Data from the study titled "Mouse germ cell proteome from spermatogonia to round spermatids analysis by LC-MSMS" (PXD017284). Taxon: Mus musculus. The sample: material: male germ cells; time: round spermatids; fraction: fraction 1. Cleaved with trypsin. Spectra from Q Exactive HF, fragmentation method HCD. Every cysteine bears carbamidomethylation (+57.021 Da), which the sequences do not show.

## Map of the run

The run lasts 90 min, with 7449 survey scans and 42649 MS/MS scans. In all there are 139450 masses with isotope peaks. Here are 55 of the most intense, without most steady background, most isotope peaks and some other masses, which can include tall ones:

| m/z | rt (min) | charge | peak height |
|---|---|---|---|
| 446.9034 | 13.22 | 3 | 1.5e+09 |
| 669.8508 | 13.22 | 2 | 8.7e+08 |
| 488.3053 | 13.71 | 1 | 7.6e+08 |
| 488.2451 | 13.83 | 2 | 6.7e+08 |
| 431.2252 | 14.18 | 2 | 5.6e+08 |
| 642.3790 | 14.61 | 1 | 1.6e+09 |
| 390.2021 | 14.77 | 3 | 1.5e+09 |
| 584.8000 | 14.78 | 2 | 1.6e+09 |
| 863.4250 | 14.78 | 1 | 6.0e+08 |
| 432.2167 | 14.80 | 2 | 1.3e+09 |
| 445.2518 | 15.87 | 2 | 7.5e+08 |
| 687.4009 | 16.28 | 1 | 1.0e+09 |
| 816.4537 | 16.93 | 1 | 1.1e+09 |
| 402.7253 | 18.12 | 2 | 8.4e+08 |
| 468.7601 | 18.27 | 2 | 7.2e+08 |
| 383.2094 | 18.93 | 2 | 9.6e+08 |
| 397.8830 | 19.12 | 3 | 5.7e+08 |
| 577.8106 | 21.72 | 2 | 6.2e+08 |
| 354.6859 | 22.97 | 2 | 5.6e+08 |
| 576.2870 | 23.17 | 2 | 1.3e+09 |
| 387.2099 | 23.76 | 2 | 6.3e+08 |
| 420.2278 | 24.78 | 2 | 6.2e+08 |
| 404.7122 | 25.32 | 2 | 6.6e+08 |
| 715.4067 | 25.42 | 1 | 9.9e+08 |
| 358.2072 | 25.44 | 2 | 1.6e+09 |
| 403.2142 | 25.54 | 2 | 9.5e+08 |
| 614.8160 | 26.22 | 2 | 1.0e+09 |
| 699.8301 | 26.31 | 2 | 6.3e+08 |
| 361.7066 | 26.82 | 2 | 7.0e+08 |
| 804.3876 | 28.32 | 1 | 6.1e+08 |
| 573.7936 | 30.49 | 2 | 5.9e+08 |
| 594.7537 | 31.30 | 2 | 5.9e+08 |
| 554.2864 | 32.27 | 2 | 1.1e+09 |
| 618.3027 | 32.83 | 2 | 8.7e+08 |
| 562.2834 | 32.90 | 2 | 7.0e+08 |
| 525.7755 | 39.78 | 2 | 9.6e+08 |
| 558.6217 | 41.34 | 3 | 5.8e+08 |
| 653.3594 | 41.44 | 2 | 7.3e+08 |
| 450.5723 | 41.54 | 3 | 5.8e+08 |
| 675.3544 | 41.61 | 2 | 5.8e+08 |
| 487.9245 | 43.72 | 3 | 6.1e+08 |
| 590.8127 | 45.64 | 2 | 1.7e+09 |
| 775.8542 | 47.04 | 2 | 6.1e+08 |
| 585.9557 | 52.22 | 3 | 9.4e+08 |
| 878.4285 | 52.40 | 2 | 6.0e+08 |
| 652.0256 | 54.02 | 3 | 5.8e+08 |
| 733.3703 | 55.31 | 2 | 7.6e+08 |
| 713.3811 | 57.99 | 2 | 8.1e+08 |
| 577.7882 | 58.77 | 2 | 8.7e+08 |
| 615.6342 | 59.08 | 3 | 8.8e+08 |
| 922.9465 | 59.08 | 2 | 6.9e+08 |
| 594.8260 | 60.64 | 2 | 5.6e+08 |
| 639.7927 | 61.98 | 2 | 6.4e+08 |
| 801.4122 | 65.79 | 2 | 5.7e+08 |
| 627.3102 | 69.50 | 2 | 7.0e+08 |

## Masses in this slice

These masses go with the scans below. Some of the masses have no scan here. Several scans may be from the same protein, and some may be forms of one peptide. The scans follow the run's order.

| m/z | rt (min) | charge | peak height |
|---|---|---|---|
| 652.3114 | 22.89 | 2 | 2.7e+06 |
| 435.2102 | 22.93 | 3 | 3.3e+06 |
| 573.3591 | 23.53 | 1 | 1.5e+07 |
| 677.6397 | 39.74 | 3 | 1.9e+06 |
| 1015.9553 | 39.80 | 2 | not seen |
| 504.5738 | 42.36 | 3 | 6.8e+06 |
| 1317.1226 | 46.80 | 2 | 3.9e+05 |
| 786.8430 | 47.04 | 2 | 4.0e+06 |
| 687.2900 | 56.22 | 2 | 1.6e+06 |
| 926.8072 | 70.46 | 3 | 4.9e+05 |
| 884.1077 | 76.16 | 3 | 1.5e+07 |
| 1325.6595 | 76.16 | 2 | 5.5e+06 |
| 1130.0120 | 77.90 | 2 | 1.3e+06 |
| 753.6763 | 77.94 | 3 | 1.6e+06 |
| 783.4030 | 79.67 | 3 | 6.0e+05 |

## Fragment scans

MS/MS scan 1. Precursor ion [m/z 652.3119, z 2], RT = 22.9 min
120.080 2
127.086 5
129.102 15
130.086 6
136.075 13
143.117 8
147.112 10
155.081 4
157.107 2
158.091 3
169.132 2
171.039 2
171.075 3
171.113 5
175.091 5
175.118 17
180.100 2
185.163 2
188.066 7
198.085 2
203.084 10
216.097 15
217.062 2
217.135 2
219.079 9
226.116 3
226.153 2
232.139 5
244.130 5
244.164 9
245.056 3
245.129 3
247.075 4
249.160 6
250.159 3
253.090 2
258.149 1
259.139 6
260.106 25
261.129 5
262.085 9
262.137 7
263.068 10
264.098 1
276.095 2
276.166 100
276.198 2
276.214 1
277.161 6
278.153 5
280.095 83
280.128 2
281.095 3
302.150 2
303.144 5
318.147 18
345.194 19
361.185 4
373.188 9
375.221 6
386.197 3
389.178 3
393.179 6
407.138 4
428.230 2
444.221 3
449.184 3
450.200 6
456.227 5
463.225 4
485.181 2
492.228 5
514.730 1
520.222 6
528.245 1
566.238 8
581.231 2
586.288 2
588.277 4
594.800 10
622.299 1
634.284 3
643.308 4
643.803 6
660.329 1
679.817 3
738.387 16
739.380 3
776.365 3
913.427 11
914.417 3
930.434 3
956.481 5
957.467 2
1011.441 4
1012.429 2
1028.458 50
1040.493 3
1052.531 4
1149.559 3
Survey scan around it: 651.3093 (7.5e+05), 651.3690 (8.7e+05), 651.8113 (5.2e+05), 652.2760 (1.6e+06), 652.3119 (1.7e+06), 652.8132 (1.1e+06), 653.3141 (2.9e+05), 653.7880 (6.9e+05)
Assigned peaks:
* 136.075 = Y immonium
* 157.107 = y1-H2O
* 158.091 = y1-NH3
* 175.118 = y1
* 219.079 = a2
* 247.075 = b2
* 259.139 = y2-NH3
* 276.166 = y2
* 361.185 = y6-NH3++
* 463.225 = internal PLHD
* 514.730 = b8++
* 566.238 = b4
* 586.288 = y9-NH3++
* 594.800 = y9++
* 643.308 = p-H2O++
* 643.803 = p-NH3++
* 738.387 = y6
* 913.427 = b7
* 1011.441 = b8-NH3
* 1028.458 = b8
Candidates, best first:
* DMYRPLHDTR | firm, 99%
Source protein: Leucine rich repeat containing 37A (Lrrc37a, B1AWG4)

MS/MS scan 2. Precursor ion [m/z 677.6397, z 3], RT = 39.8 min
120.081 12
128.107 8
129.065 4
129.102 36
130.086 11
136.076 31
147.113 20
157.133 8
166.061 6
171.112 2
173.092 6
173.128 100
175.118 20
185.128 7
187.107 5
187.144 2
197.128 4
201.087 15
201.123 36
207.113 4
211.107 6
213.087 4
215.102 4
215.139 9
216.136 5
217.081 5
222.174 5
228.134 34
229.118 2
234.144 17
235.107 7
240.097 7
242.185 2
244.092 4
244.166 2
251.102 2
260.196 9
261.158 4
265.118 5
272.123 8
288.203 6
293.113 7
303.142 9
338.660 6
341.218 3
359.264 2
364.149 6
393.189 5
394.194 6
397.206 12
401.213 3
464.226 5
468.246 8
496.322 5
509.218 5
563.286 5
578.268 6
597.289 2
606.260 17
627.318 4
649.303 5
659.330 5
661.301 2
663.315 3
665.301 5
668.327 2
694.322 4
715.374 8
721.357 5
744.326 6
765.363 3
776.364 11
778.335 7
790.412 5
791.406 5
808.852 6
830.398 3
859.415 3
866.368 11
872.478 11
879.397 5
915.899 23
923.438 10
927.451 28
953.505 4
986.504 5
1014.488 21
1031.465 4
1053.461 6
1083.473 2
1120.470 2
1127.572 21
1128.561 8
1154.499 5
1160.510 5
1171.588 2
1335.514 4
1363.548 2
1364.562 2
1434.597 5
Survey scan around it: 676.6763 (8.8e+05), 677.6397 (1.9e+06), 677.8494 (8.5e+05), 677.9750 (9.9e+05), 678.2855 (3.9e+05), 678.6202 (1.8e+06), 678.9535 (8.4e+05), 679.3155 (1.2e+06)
Assigned peaks:
* 129.102 = y1-H2O
* 130.086 = y1-NH3
* 136.076 = Y immonium
* 147.113 = y1
* 173.128 = a2
* 201.123 = b2
* 216.136 = y2-H2O
* 234.144 = y2
* 364.149 = internal EAY
* 397.206 = y3
* 468.246 = y4
* 597.289 = y5
* 744.326 = y12++
* 808.852 = y13++
* 866.368 = y14++
* 915.899 = y15++
* 1053.461 = y9
Candidates, best first:
* TVVDEYRDPNMNEAYSK | firm, 99%
Source protein: Leucine rich repeat containing 37A (Lrrc37a, B1AWG4)
Further peaks fit a co-eluting peptide: VQISPDSGGLPER (2+), giving y1 175.118, b2 228.134, b3 341.218, y3 401.213, y7 715.374, y8 830.398, y9 927.451, y10 1014.488, y11 1127.572

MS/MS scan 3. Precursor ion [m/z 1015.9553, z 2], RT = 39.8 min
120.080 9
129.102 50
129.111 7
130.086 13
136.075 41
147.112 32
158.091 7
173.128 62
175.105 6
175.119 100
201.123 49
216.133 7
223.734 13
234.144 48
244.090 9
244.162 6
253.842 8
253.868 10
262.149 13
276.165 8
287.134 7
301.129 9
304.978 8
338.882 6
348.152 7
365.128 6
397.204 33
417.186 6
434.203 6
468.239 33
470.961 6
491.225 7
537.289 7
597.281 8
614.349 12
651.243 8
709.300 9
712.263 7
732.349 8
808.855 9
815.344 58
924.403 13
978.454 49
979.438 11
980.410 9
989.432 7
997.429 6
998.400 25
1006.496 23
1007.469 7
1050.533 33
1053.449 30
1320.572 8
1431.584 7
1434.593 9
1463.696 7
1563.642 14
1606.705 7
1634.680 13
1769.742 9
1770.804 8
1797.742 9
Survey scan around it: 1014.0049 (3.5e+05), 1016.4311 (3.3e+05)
Same neutral mass as scan 2, in a different charge state and at about the same time. Shared peaks include scan 2's b2, y1, y2, y3, y4, y5, y9 and y13++.
Assigned peaks:
* 129.102 = y1-H2O
* 129.111 = R immonium
* 130.086 = y1-NH3
* 136.075 = Y immonium
* 147.112 = y1
* 173.128 = a2
* 201.123 = b2
* 216.133 = y2-H2O
* 234.144 = y2
* 244.090 = internal NE
* 397.204 = y3
* 468.239 = y4
* 597.281 = y5
* 709.300 = b12-NH3++
* 808.855 = y13++
* 978.454 = b8
* 1053.449 = y9
* 1320.572 = b11
* 1434.593 = b12
* 1563.642 = b13
* 1606.705 = a14
* 1634.680 = b14
* 1797.742 = b15
Candidates, best first:
* TVVDEYRDPNMNEAYSK | firm, 99%
Source protein: Leucine rich repeat containing 37A (Lrrc37a, B1AWG4)

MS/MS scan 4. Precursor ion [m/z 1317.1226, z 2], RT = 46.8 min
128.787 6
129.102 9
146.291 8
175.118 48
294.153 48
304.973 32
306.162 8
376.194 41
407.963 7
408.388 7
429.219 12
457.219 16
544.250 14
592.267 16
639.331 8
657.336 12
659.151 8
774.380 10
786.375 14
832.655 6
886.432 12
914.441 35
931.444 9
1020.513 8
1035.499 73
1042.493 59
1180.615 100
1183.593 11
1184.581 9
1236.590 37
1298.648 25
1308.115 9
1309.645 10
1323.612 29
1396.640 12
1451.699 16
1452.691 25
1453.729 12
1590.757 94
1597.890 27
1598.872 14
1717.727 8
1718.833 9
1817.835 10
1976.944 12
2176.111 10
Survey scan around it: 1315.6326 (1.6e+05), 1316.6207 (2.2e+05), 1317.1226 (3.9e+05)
Assigned peaks:
* 129.102 = a2
* 175.118 = y1
* 294.153 = b3
* 457.219 = b4
* 544.250 = b5
* 639.331 = b6-H2O
* 657.336 = b6
* 786.375 = b7
* 914.441 = b8
* 1020.513 = y10
* 1042.493 = b9
* 1236.590 = y12
* 1308.115 = p-NH3++
* 1309.645 = b12
* 1323.612 = y13
* 1590.757 = y16
* 1718.833 = y17
Candidates, best first:
* VGHYSLEQQPAVSSESSGEVGSLER as its M+1 isotope | good, 90%
Source protein: Leucine rich repeat containing 37A (Lrrc37a, B1AWG4)

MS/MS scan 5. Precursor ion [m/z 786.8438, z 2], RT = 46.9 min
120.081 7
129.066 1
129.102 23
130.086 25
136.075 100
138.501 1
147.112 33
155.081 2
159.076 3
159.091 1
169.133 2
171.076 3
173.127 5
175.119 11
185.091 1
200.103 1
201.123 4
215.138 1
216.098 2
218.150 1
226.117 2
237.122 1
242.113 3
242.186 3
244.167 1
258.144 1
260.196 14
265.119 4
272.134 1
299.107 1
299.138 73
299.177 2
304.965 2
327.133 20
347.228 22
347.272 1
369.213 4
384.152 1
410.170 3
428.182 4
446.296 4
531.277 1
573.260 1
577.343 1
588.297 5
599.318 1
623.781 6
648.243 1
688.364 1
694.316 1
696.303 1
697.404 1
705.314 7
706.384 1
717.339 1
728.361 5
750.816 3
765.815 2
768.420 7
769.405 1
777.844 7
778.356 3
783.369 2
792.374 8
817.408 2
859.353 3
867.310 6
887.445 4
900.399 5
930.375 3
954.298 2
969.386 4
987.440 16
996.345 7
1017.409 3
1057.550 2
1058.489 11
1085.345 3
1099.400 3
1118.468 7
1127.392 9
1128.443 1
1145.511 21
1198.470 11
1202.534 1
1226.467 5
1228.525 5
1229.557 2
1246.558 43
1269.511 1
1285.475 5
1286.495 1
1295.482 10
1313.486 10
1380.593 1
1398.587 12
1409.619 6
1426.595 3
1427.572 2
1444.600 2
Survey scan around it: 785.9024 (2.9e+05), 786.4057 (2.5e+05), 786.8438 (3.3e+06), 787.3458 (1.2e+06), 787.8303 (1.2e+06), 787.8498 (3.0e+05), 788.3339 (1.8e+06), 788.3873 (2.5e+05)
Assigned peaks: nothing assigned
Candidates, best first: none found
A peptide near this m/z would explain some peaks: GAGTGGLGLAVEGPSEAK (2+), giving b2 129.066, y1 147.112, y2 218.150, y5 531.277, y6 588.297, y7 717.339, y9 887.445, y11 1057.550

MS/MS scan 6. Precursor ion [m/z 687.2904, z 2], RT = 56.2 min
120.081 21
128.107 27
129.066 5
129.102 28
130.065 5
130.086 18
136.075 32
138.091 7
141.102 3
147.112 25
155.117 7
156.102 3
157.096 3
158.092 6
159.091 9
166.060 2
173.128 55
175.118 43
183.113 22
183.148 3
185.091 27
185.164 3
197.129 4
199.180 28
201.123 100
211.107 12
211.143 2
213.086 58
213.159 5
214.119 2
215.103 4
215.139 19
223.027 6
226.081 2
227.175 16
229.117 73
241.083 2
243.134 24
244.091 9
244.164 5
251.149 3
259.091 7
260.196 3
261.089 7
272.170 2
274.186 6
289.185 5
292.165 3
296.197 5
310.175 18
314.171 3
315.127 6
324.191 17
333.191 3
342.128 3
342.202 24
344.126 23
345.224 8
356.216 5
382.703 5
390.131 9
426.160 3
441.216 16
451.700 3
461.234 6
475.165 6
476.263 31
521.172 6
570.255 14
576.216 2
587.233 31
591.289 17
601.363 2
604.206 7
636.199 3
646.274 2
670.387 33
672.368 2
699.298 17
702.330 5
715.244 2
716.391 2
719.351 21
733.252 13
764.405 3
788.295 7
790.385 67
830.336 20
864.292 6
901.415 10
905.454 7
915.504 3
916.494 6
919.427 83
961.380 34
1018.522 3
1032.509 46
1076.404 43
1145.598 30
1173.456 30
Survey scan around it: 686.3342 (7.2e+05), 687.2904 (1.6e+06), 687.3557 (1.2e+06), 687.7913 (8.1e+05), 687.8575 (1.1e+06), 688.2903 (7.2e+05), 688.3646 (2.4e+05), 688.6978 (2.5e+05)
Assigned peaks:
* 129.102 = y1-H2O
* 130.086 = y1-NH3
* 136.075 = Y immonium
* 147.112 = y1
* 173.128 = a2
* 183.113 = b2-H2O
* 201.123 = b2
* 292.165 = y2-H2O
* 310.175 = y2
* 344.126 = internal PDM
* 390.131 = internal MEE
* 441.216 = y3
* 475.165 = internal PDMM
* 521.172 = internal MMEE
* 570.255 = y4
* 587.233 = y9++
* 604.206 = internal PDMME
* 699.298 = y5
* 733.252 = internal PDMMEE
* 830.336 = y6
* 961.380 = y7
* 1076.404 = y8
* 1173.456 = y9
Candidates, best first:
* VTPDMMEEMYK | firm, 99%
Source protein: Large ribosomal subunit protein uL18 (Rpl5, P47962)

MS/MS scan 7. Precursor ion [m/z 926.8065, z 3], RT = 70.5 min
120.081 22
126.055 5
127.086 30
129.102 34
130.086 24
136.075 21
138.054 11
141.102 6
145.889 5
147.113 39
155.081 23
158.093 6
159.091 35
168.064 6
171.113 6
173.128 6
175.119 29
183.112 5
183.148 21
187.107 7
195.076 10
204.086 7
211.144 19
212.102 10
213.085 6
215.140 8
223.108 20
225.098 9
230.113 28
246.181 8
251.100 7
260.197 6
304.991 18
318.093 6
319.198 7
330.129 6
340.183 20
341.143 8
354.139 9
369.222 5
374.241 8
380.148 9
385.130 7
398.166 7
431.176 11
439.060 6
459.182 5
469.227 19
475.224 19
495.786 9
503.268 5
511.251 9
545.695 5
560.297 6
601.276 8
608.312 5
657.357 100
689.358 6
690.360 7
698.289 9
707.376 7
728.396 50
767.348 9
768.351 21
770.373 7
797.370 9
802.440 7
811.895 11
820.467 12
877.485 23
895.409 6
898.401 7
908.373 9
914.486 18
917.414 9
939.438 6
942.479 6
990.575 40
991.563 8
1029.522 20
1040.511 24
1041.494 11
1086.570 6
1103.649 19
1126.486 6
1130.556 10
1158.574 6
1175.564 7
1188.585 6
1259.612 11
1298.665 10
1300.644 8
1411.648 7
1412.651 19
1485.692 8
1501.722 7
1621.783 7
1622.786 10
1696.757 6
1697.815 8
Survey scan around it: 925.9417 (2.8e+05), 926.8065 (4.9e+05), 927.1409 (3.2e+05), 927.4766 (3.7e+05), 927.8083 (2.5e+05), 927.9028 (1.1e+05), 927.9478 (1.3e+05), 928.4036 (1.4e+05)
Assigned peaks:
* 129.102 = y1-H2O
* 130.086 = y1-NH3
* 147.113 = y1
* 260.197 = y2
* 318.093 = internal SDD
* 330.129 = internal DDV
* 374.241 = y3
* 398.166 = internal PGEN
* 431.176 = internal LSDD
* 495.786 = b9++
* 511.251 = internal PGENL
* 560.297 = y5
* 608.312 = b5
* 657.357 = y6
* 690.360 = b6-NH3
* 707.376 = b6
* 728.396 = y7
* 820.467 = b7
* 877.485 = b8
* 914.486 = y9
* 942.479 = y18-H2O++
* 990.575 = b9
* 1029.522 = y10
* 1103.649 = b10
* 1130.556 = y11
* 1259.612 = y12
Candidates, best first:
* KHNVEVLGILSDDVETDSVAPGENLK | firm, 99%
Source protein: Eukaryotic peptide chain release factor GTP-binding subunit ERF3A (Gspt1, Q8R050)

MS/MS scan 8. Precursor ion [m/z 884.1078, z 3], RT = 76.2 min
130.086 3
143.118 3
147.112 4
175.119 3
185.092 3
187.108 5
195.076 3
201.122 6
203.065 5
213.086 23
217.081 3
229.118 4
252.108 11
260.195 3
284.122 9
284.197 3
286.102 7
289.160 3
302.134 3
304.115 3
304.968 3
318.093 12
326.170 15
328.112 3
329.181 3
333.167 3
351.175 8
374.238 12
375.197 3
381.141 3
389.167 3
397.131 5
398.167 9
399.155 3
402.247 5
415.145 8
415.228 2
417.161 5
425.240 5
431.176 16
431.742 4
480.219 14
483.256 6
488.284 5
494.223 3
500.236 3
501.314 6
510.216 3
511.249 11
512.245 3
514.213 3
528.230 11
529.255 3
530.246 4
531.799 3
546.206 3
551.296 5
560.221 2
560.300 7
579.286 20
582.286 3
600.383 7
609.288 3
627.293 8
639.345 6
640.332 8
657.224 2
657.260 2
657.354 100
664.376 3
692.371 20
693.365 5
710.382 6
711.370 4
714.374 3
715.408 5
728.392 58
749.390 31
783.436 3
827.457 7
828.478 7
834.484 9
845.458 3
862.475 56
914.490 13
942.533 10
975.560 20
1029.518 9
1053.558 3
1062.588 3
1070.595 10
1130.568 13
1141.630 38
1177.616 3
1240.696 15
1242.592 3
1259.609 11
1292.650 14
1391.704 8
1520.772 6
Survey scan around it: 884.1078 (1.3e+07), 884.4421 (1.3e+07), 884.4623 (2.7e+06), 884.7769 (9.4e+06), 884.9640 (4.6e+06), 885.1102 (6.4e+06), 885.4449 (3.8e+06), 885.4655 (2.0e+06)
Against scan 7, the neutral mass is about 128.10 Da lighter. The peaks in common include scan 7's y3, y5, y6, y7, y9, y10, y11 and y12. Moved by the same mass: that scan's b5 to 480.219 (b4 here), b6 to 579.286 (b5 here), b7 to 692.371 (b6 here), b8 to 749.390 (b7 here), b9 to 862.475 (b8 here).
Assigned peaks:
* 130.086 = y1-NH3
* 147.112 = y1
* 187.108 = internal SV
* 201.122 = internal LS
* 203.065 = internal SD
* 217.081 = internal TD
* 229.118 = internal VE
* 252.108 = b2
* 260.195 = y2
* 284.122 = internal PGE
* 284.197 = internal LGI
* 286.102 = internal TDS-H2O
* 302.134 = internal DSV
* 304.115 = internal TDS
* 318.093 = internal SDD
* 329.181 = y6++
* 333.167 = b3-H2O
* 351.175 = b3
* 374.238 = y3
* 375.197 = b7++
* 398.167 = internal PGEN
* 417.161 = internal SDDV
* 431.176 = internal LSDD
* 431.742 = b8++
* 480.219 = b4
* 488.284 = b9++
* 511.249 = internal PGENL
* 531.799 = b10++
* 551.296 = a5
* 560.300 = y5
* 579.286 = b5
* 639.345 = y6-H2O
* 640.332 = y6-NH3
* 657.354 = y6
* 664.376 = a6
* 692.371 = b6
* 710.382 = y7-H2O
* 711.370 = y7-NH3
* 728.392 = y7
* 749.390 = b7
* 827.457 = y8
* 834.484 = a8
* 862.475 = b8
* 914.490 = y9
* 975.560 = b9
* 1029.518 = y10
* 1062.588 = b10
* 1130.568 = y11
* 1177.616 = b11
* 1242.592 = y12-NH3
* 1259.609 = y12
* 1292.650 = b12
* 1391.704 = b13
Candidates, best first:
* HNVEVLGILSDDVETDSVAPGENLK | firm, 99%
Source protein: Eukaryotic peptide chain release factor GTP-binding subunit ERF3A (Gspt1, Q8R050)

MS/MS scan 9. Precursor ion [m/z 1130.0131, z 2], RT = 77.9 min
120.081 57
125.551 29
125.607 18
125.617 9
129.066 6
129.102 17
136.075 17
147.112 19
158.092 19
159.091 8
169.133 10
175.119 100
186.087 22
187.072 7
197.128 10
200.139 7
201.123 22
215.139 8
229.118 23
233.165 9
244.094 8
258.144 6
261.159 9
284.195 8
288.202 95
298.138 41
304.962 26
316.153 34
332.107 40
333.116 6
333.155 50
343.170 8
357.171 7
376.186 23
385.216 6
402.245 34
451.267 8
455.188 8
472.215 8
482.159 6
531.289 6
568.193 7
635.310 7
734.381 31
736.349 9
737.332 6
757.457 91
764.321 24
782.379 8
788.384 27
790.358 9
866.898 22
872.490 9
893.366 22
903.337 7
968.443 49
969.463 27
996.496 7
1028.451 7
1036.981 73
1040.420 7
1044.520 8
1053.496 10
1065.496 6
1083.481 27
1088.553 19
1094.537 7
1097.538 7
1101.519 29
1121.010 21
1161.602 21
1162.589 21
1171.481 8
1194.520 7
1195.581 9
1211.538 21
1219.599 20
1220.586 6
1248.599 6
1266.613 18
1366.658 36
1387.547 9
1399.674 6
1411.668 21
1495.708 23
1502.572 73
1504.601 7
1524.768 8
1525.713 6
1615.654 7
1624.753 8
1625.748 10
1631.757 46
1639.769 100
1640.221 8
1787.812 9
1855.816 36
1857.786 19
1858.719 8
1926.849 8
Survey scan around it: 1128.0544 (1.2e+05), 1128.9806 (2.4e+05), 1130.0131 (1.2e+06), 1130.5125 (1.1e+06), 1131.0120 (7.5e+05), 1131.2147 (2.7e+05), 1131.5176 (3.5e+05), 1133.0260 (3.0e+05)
Assigned peaks:
* 120.081 = F immonium
* 136.075 = Y immonium
* 158.092 = y1-NH3
* 175.119 = y1
* 187.072 = b2
* 201.123 = internal DL-CO
* 229.118 = internal DL
* 244.094 = internal EN
* 288.202 = y2
* 332.107 = internal SED
* 343.170 = b3
* 385.216 = y3-NH3
* 402.245 = y3
* 455.188 = b4-NH3
* 472.215 = b4
* 531.289 = y4
* 757.457 = y6
* 764.321 = b6
* 872.490 = y7
* 893.366 = b7
* 1036.981 = y16++
* 1088.553 = y9
* 1121.010 = p-H2O++
* 1171.481 = b9
* 1219.599 = y10
* 1366.658 = y11
* 1387.547 = b11
* 1495.708 = y12
* 1502.572 = b12
* 1615.654 = b13
* 1624.753 = y13
* 1625.748 = y13 isotope
* 1787.812 = y14
* 1857.786 = b15
Candidates, best first:
* ADREYEEFMSEDLLENIR | firm, 99%
Source protein: Kinetochore protein NDC80 homolog (Ndc80, Q9D0F1)

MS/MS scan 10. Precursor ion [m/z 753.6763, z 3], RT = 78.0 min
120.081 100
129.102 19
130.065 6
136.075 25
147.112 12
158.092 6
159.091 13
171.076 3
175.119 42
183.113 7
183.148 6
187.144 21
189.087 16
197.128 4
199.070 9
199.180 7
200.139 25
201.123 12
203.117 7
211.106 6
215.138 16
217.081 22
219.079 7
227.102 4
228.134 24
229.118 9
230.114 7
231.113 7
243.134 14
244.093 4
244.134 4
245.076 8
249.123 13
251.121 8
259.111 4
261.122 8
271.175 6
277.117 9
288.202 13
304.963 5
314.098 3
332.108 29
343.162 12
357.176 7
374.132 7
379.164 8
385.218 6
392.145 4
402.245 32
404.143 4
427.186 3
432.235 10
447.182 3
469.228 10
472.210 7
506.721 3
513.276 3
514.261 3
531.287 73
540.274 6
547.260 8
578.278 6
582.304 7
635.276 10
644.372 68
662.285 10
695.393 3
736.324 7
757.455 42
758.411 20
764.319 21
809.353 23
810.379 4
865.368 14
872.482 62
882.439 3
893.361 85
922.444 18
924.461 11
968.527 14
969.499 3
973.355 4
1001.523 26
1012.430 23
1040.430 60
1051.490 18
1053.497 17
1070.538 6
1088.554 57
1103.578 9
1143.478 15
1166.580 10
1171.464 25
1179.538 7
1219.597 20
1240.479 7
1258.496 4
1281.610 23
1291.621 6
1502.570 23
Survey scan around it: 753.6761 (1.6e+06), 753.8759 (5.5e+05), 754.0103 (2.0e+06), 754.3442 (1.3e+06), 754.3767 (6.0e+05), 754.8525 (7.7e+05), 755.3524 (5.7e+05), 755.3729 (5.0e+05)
Same neutral mass as scan 9, at another charge and at about the same time. The peaks in common include that scan's y1, y2, y3, y4, y6, y7, y9 and y10.
Assigned peaks:
* 120.081 = F immonium
* 136.075 = Y immonium
* 158.092 = y1-NH3
* 175.119 = y1
* 189.087 = internal SE-CO
* 199.070 = internal SE-H2O
* 201.123 = internal DL-CO
* 215.138 = internal LE-CO
* 217.081 = internal SE
* 219.079 = internal MS
* 229.118 = internal DL
* 243.134 = internal LE
* 244.093 = internal EN
* 245.076 = internal ED
* 249.123 = internal EF-CO
* 271.175 = y2-NH3
* 277.117 = internal EF
* 288.202 = y2
* 314.098 = internal SED-H2O
* 332.108 = internal SED
* 357.176 = internal LEN
* 385.218 = y3-NH3
* 402.245 = y3
* 447.182 = b7++
* 472.210 = b4
* 513.276 = y4-H2O
* 514.261 = y4-NH3
* 531.287 = y4
* 635.276 = b5
* 644.372 = y5
* 736.324 = a6
* 757.455 = y6
* 764.319 = b6
* 865.368 = a7
* 872.482 = y7
* 893.361 = b7
* 1001.523 = y8
* 1012.430 = a8
* 1040.430 = b8
* 1070.538 = y9-H2O
* 1088.554 = y9
* 1143.478 = a9
* 1171.464 = b9
* 1219.597 = y10
* 1258.496 = b10
* 1502.570 = b12
Candidates, best first:
* ADREYEEFMSEDLLENIR | firm, 99%
Source protein: Kinetochore protein NDC80 homolog (Ndc80, Q9D0F1)
Further peaks fit a co-eluting peptide: LNTQEIFDDWAR (2+), giving b2 228.134, y3 432.235, y4 547.260, y5 662.285, y6 809.353, y7 922.444, y9 1179.538

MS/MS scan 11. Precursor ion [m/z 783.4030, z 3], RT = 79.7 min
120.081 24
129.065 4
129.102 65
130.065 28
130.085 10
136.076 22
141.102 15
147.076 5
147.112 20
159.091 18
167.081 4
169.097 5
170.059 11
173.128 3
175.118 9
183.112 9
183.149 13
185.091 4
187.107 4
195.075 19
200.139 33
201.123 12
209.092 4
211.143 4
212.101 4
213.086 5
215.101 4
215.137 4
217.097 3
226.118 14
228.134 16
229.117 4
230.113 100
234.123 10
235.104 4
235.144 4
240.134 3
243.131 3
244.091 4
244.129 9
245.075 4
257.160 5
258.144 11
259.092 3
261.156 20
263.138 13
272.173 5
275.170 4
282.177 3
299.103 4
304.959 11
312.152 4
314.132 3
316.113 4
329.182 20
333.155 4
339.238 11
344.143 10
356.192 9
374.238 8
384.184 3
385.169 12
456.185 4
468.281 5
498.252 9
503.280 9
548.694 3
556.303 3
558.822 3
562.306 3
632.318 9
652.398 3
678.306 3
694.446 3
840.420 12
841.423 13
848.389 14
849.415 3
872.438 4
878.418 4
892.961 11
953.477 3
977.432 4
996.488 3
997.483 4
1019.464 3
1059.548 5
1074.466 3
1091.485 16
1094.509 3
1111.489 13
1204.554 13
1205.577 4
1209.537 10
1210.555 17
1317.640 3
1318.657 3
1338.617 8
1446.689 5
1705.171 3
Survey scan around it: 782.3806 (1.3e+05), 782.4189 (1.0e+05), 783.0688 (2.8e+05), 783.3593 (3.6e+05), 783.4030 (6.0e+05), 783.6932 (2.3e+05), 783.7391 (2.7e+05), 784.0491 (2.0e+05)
Assigned peaks:
* 129.102 = y1-H2O
* 130.085 = y1-NH3
* 136.076 = Y immonium
* 147.112 = y1
* 212.101 = b2-H2O
* 213.086 = b2-NH3
* 230.113 = b2
* 244.129 = y2-NH3
* 261.156 = y2
* 282.177 = internal APL
* 312.152 = b3-NH3
* 329.182 = b3
* 339.238 = internal PLK
* 374.238 = y3
* 468.281 = internal PLKE
* 503.280 = y4
* 632.318 = y5
* 694.446 = internal PLKELL
* 848.389 = y7
* 892.961 = y15++
* 977.432 = y8
* 1059.548 = y18++
* 1074.466 = y9-NH3
* 1091.485 = y9
* 1204.554 = y10
* 1317.640 = y11
* 1446.689 = y12
Candidates, best first:
* TQVYAPLKELLNESEEEINK as its M+1 isotope | firm, 99%
Source protein: Kinetochore protein NDC80 homolog (Ndc80, Q9D0F1)

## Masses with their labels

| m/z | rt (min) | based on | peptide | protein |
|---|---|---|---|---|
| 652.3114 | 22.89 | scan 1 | DMYRPLHDTR | Lrrc37a |
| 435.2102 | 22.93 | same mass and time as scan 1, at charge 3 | DMYRPLHDTR | Lrrc37a |
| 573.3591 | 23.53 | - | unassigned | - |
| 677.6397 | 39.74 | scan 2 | TVVDEYRDPNMNEAYSK | Lrrc37a |
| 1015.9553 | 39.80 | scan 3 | TVVDEYRDPNMNEAYSK | Lrrc37a |
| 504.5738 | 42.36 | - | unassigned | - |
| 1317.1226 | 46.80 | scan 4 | VGHYSLEQQPAVSSESSGEVGSLER as its M+1 isotope | Lrrc37a |
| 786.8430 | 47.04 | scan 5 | unassigned | - |
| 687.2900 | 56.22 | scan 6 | VTPDMMEEMYK | Rpl5 |
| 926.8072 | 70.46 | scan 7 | KHNVEVLGILSDDVETDSVAPGENLK | Gspt1 |
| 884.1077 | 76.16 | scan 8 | HNVEVLGILSDDVETDSVAPGENLK | Gspt1 |
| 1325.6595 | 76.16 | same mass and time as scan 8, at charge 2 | HNVEVLGILSDDVETDSVAPGENLK | Gspt1 |
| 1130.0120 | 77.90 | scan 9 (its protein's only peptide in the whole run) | ADREYEEFMSEDLLENIR | Ndc80 (rests on one peptide) |
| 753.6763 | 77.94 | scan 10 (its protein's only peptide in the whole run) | ADREYEEFMSEDLLENIR | Ndc80 (rests on one peptide) |
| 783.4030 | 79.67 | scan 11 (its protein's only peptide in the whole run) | TQVYAPLKELLNESEEEINK as its M+1 isotope | Ndc80 (rests on one peptide) |

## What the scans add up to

- Scans 1, 2, 3 and 4: 3 peptides of Leucine rich repeat containing 37A (Lrrc37a, B1AWG4). These scans cover residues 134-150, 446-470 and 3242-3251 of its 3298 residues.
- Scans 7 and 8: 2 peptides of Eukaryotic peptide chain release factor GTP-binding subunit ERF3A (Gspt1, Q8R050). These scans cover residues 475-500 of its 636 residues.
- Scans 9, 10 and 11: 2 peptides of Kinetochore protein NDC80 homolog (Ndc80, Q9D0F1). These scans cover residues 455-474 and 607-624 of its 642 residues.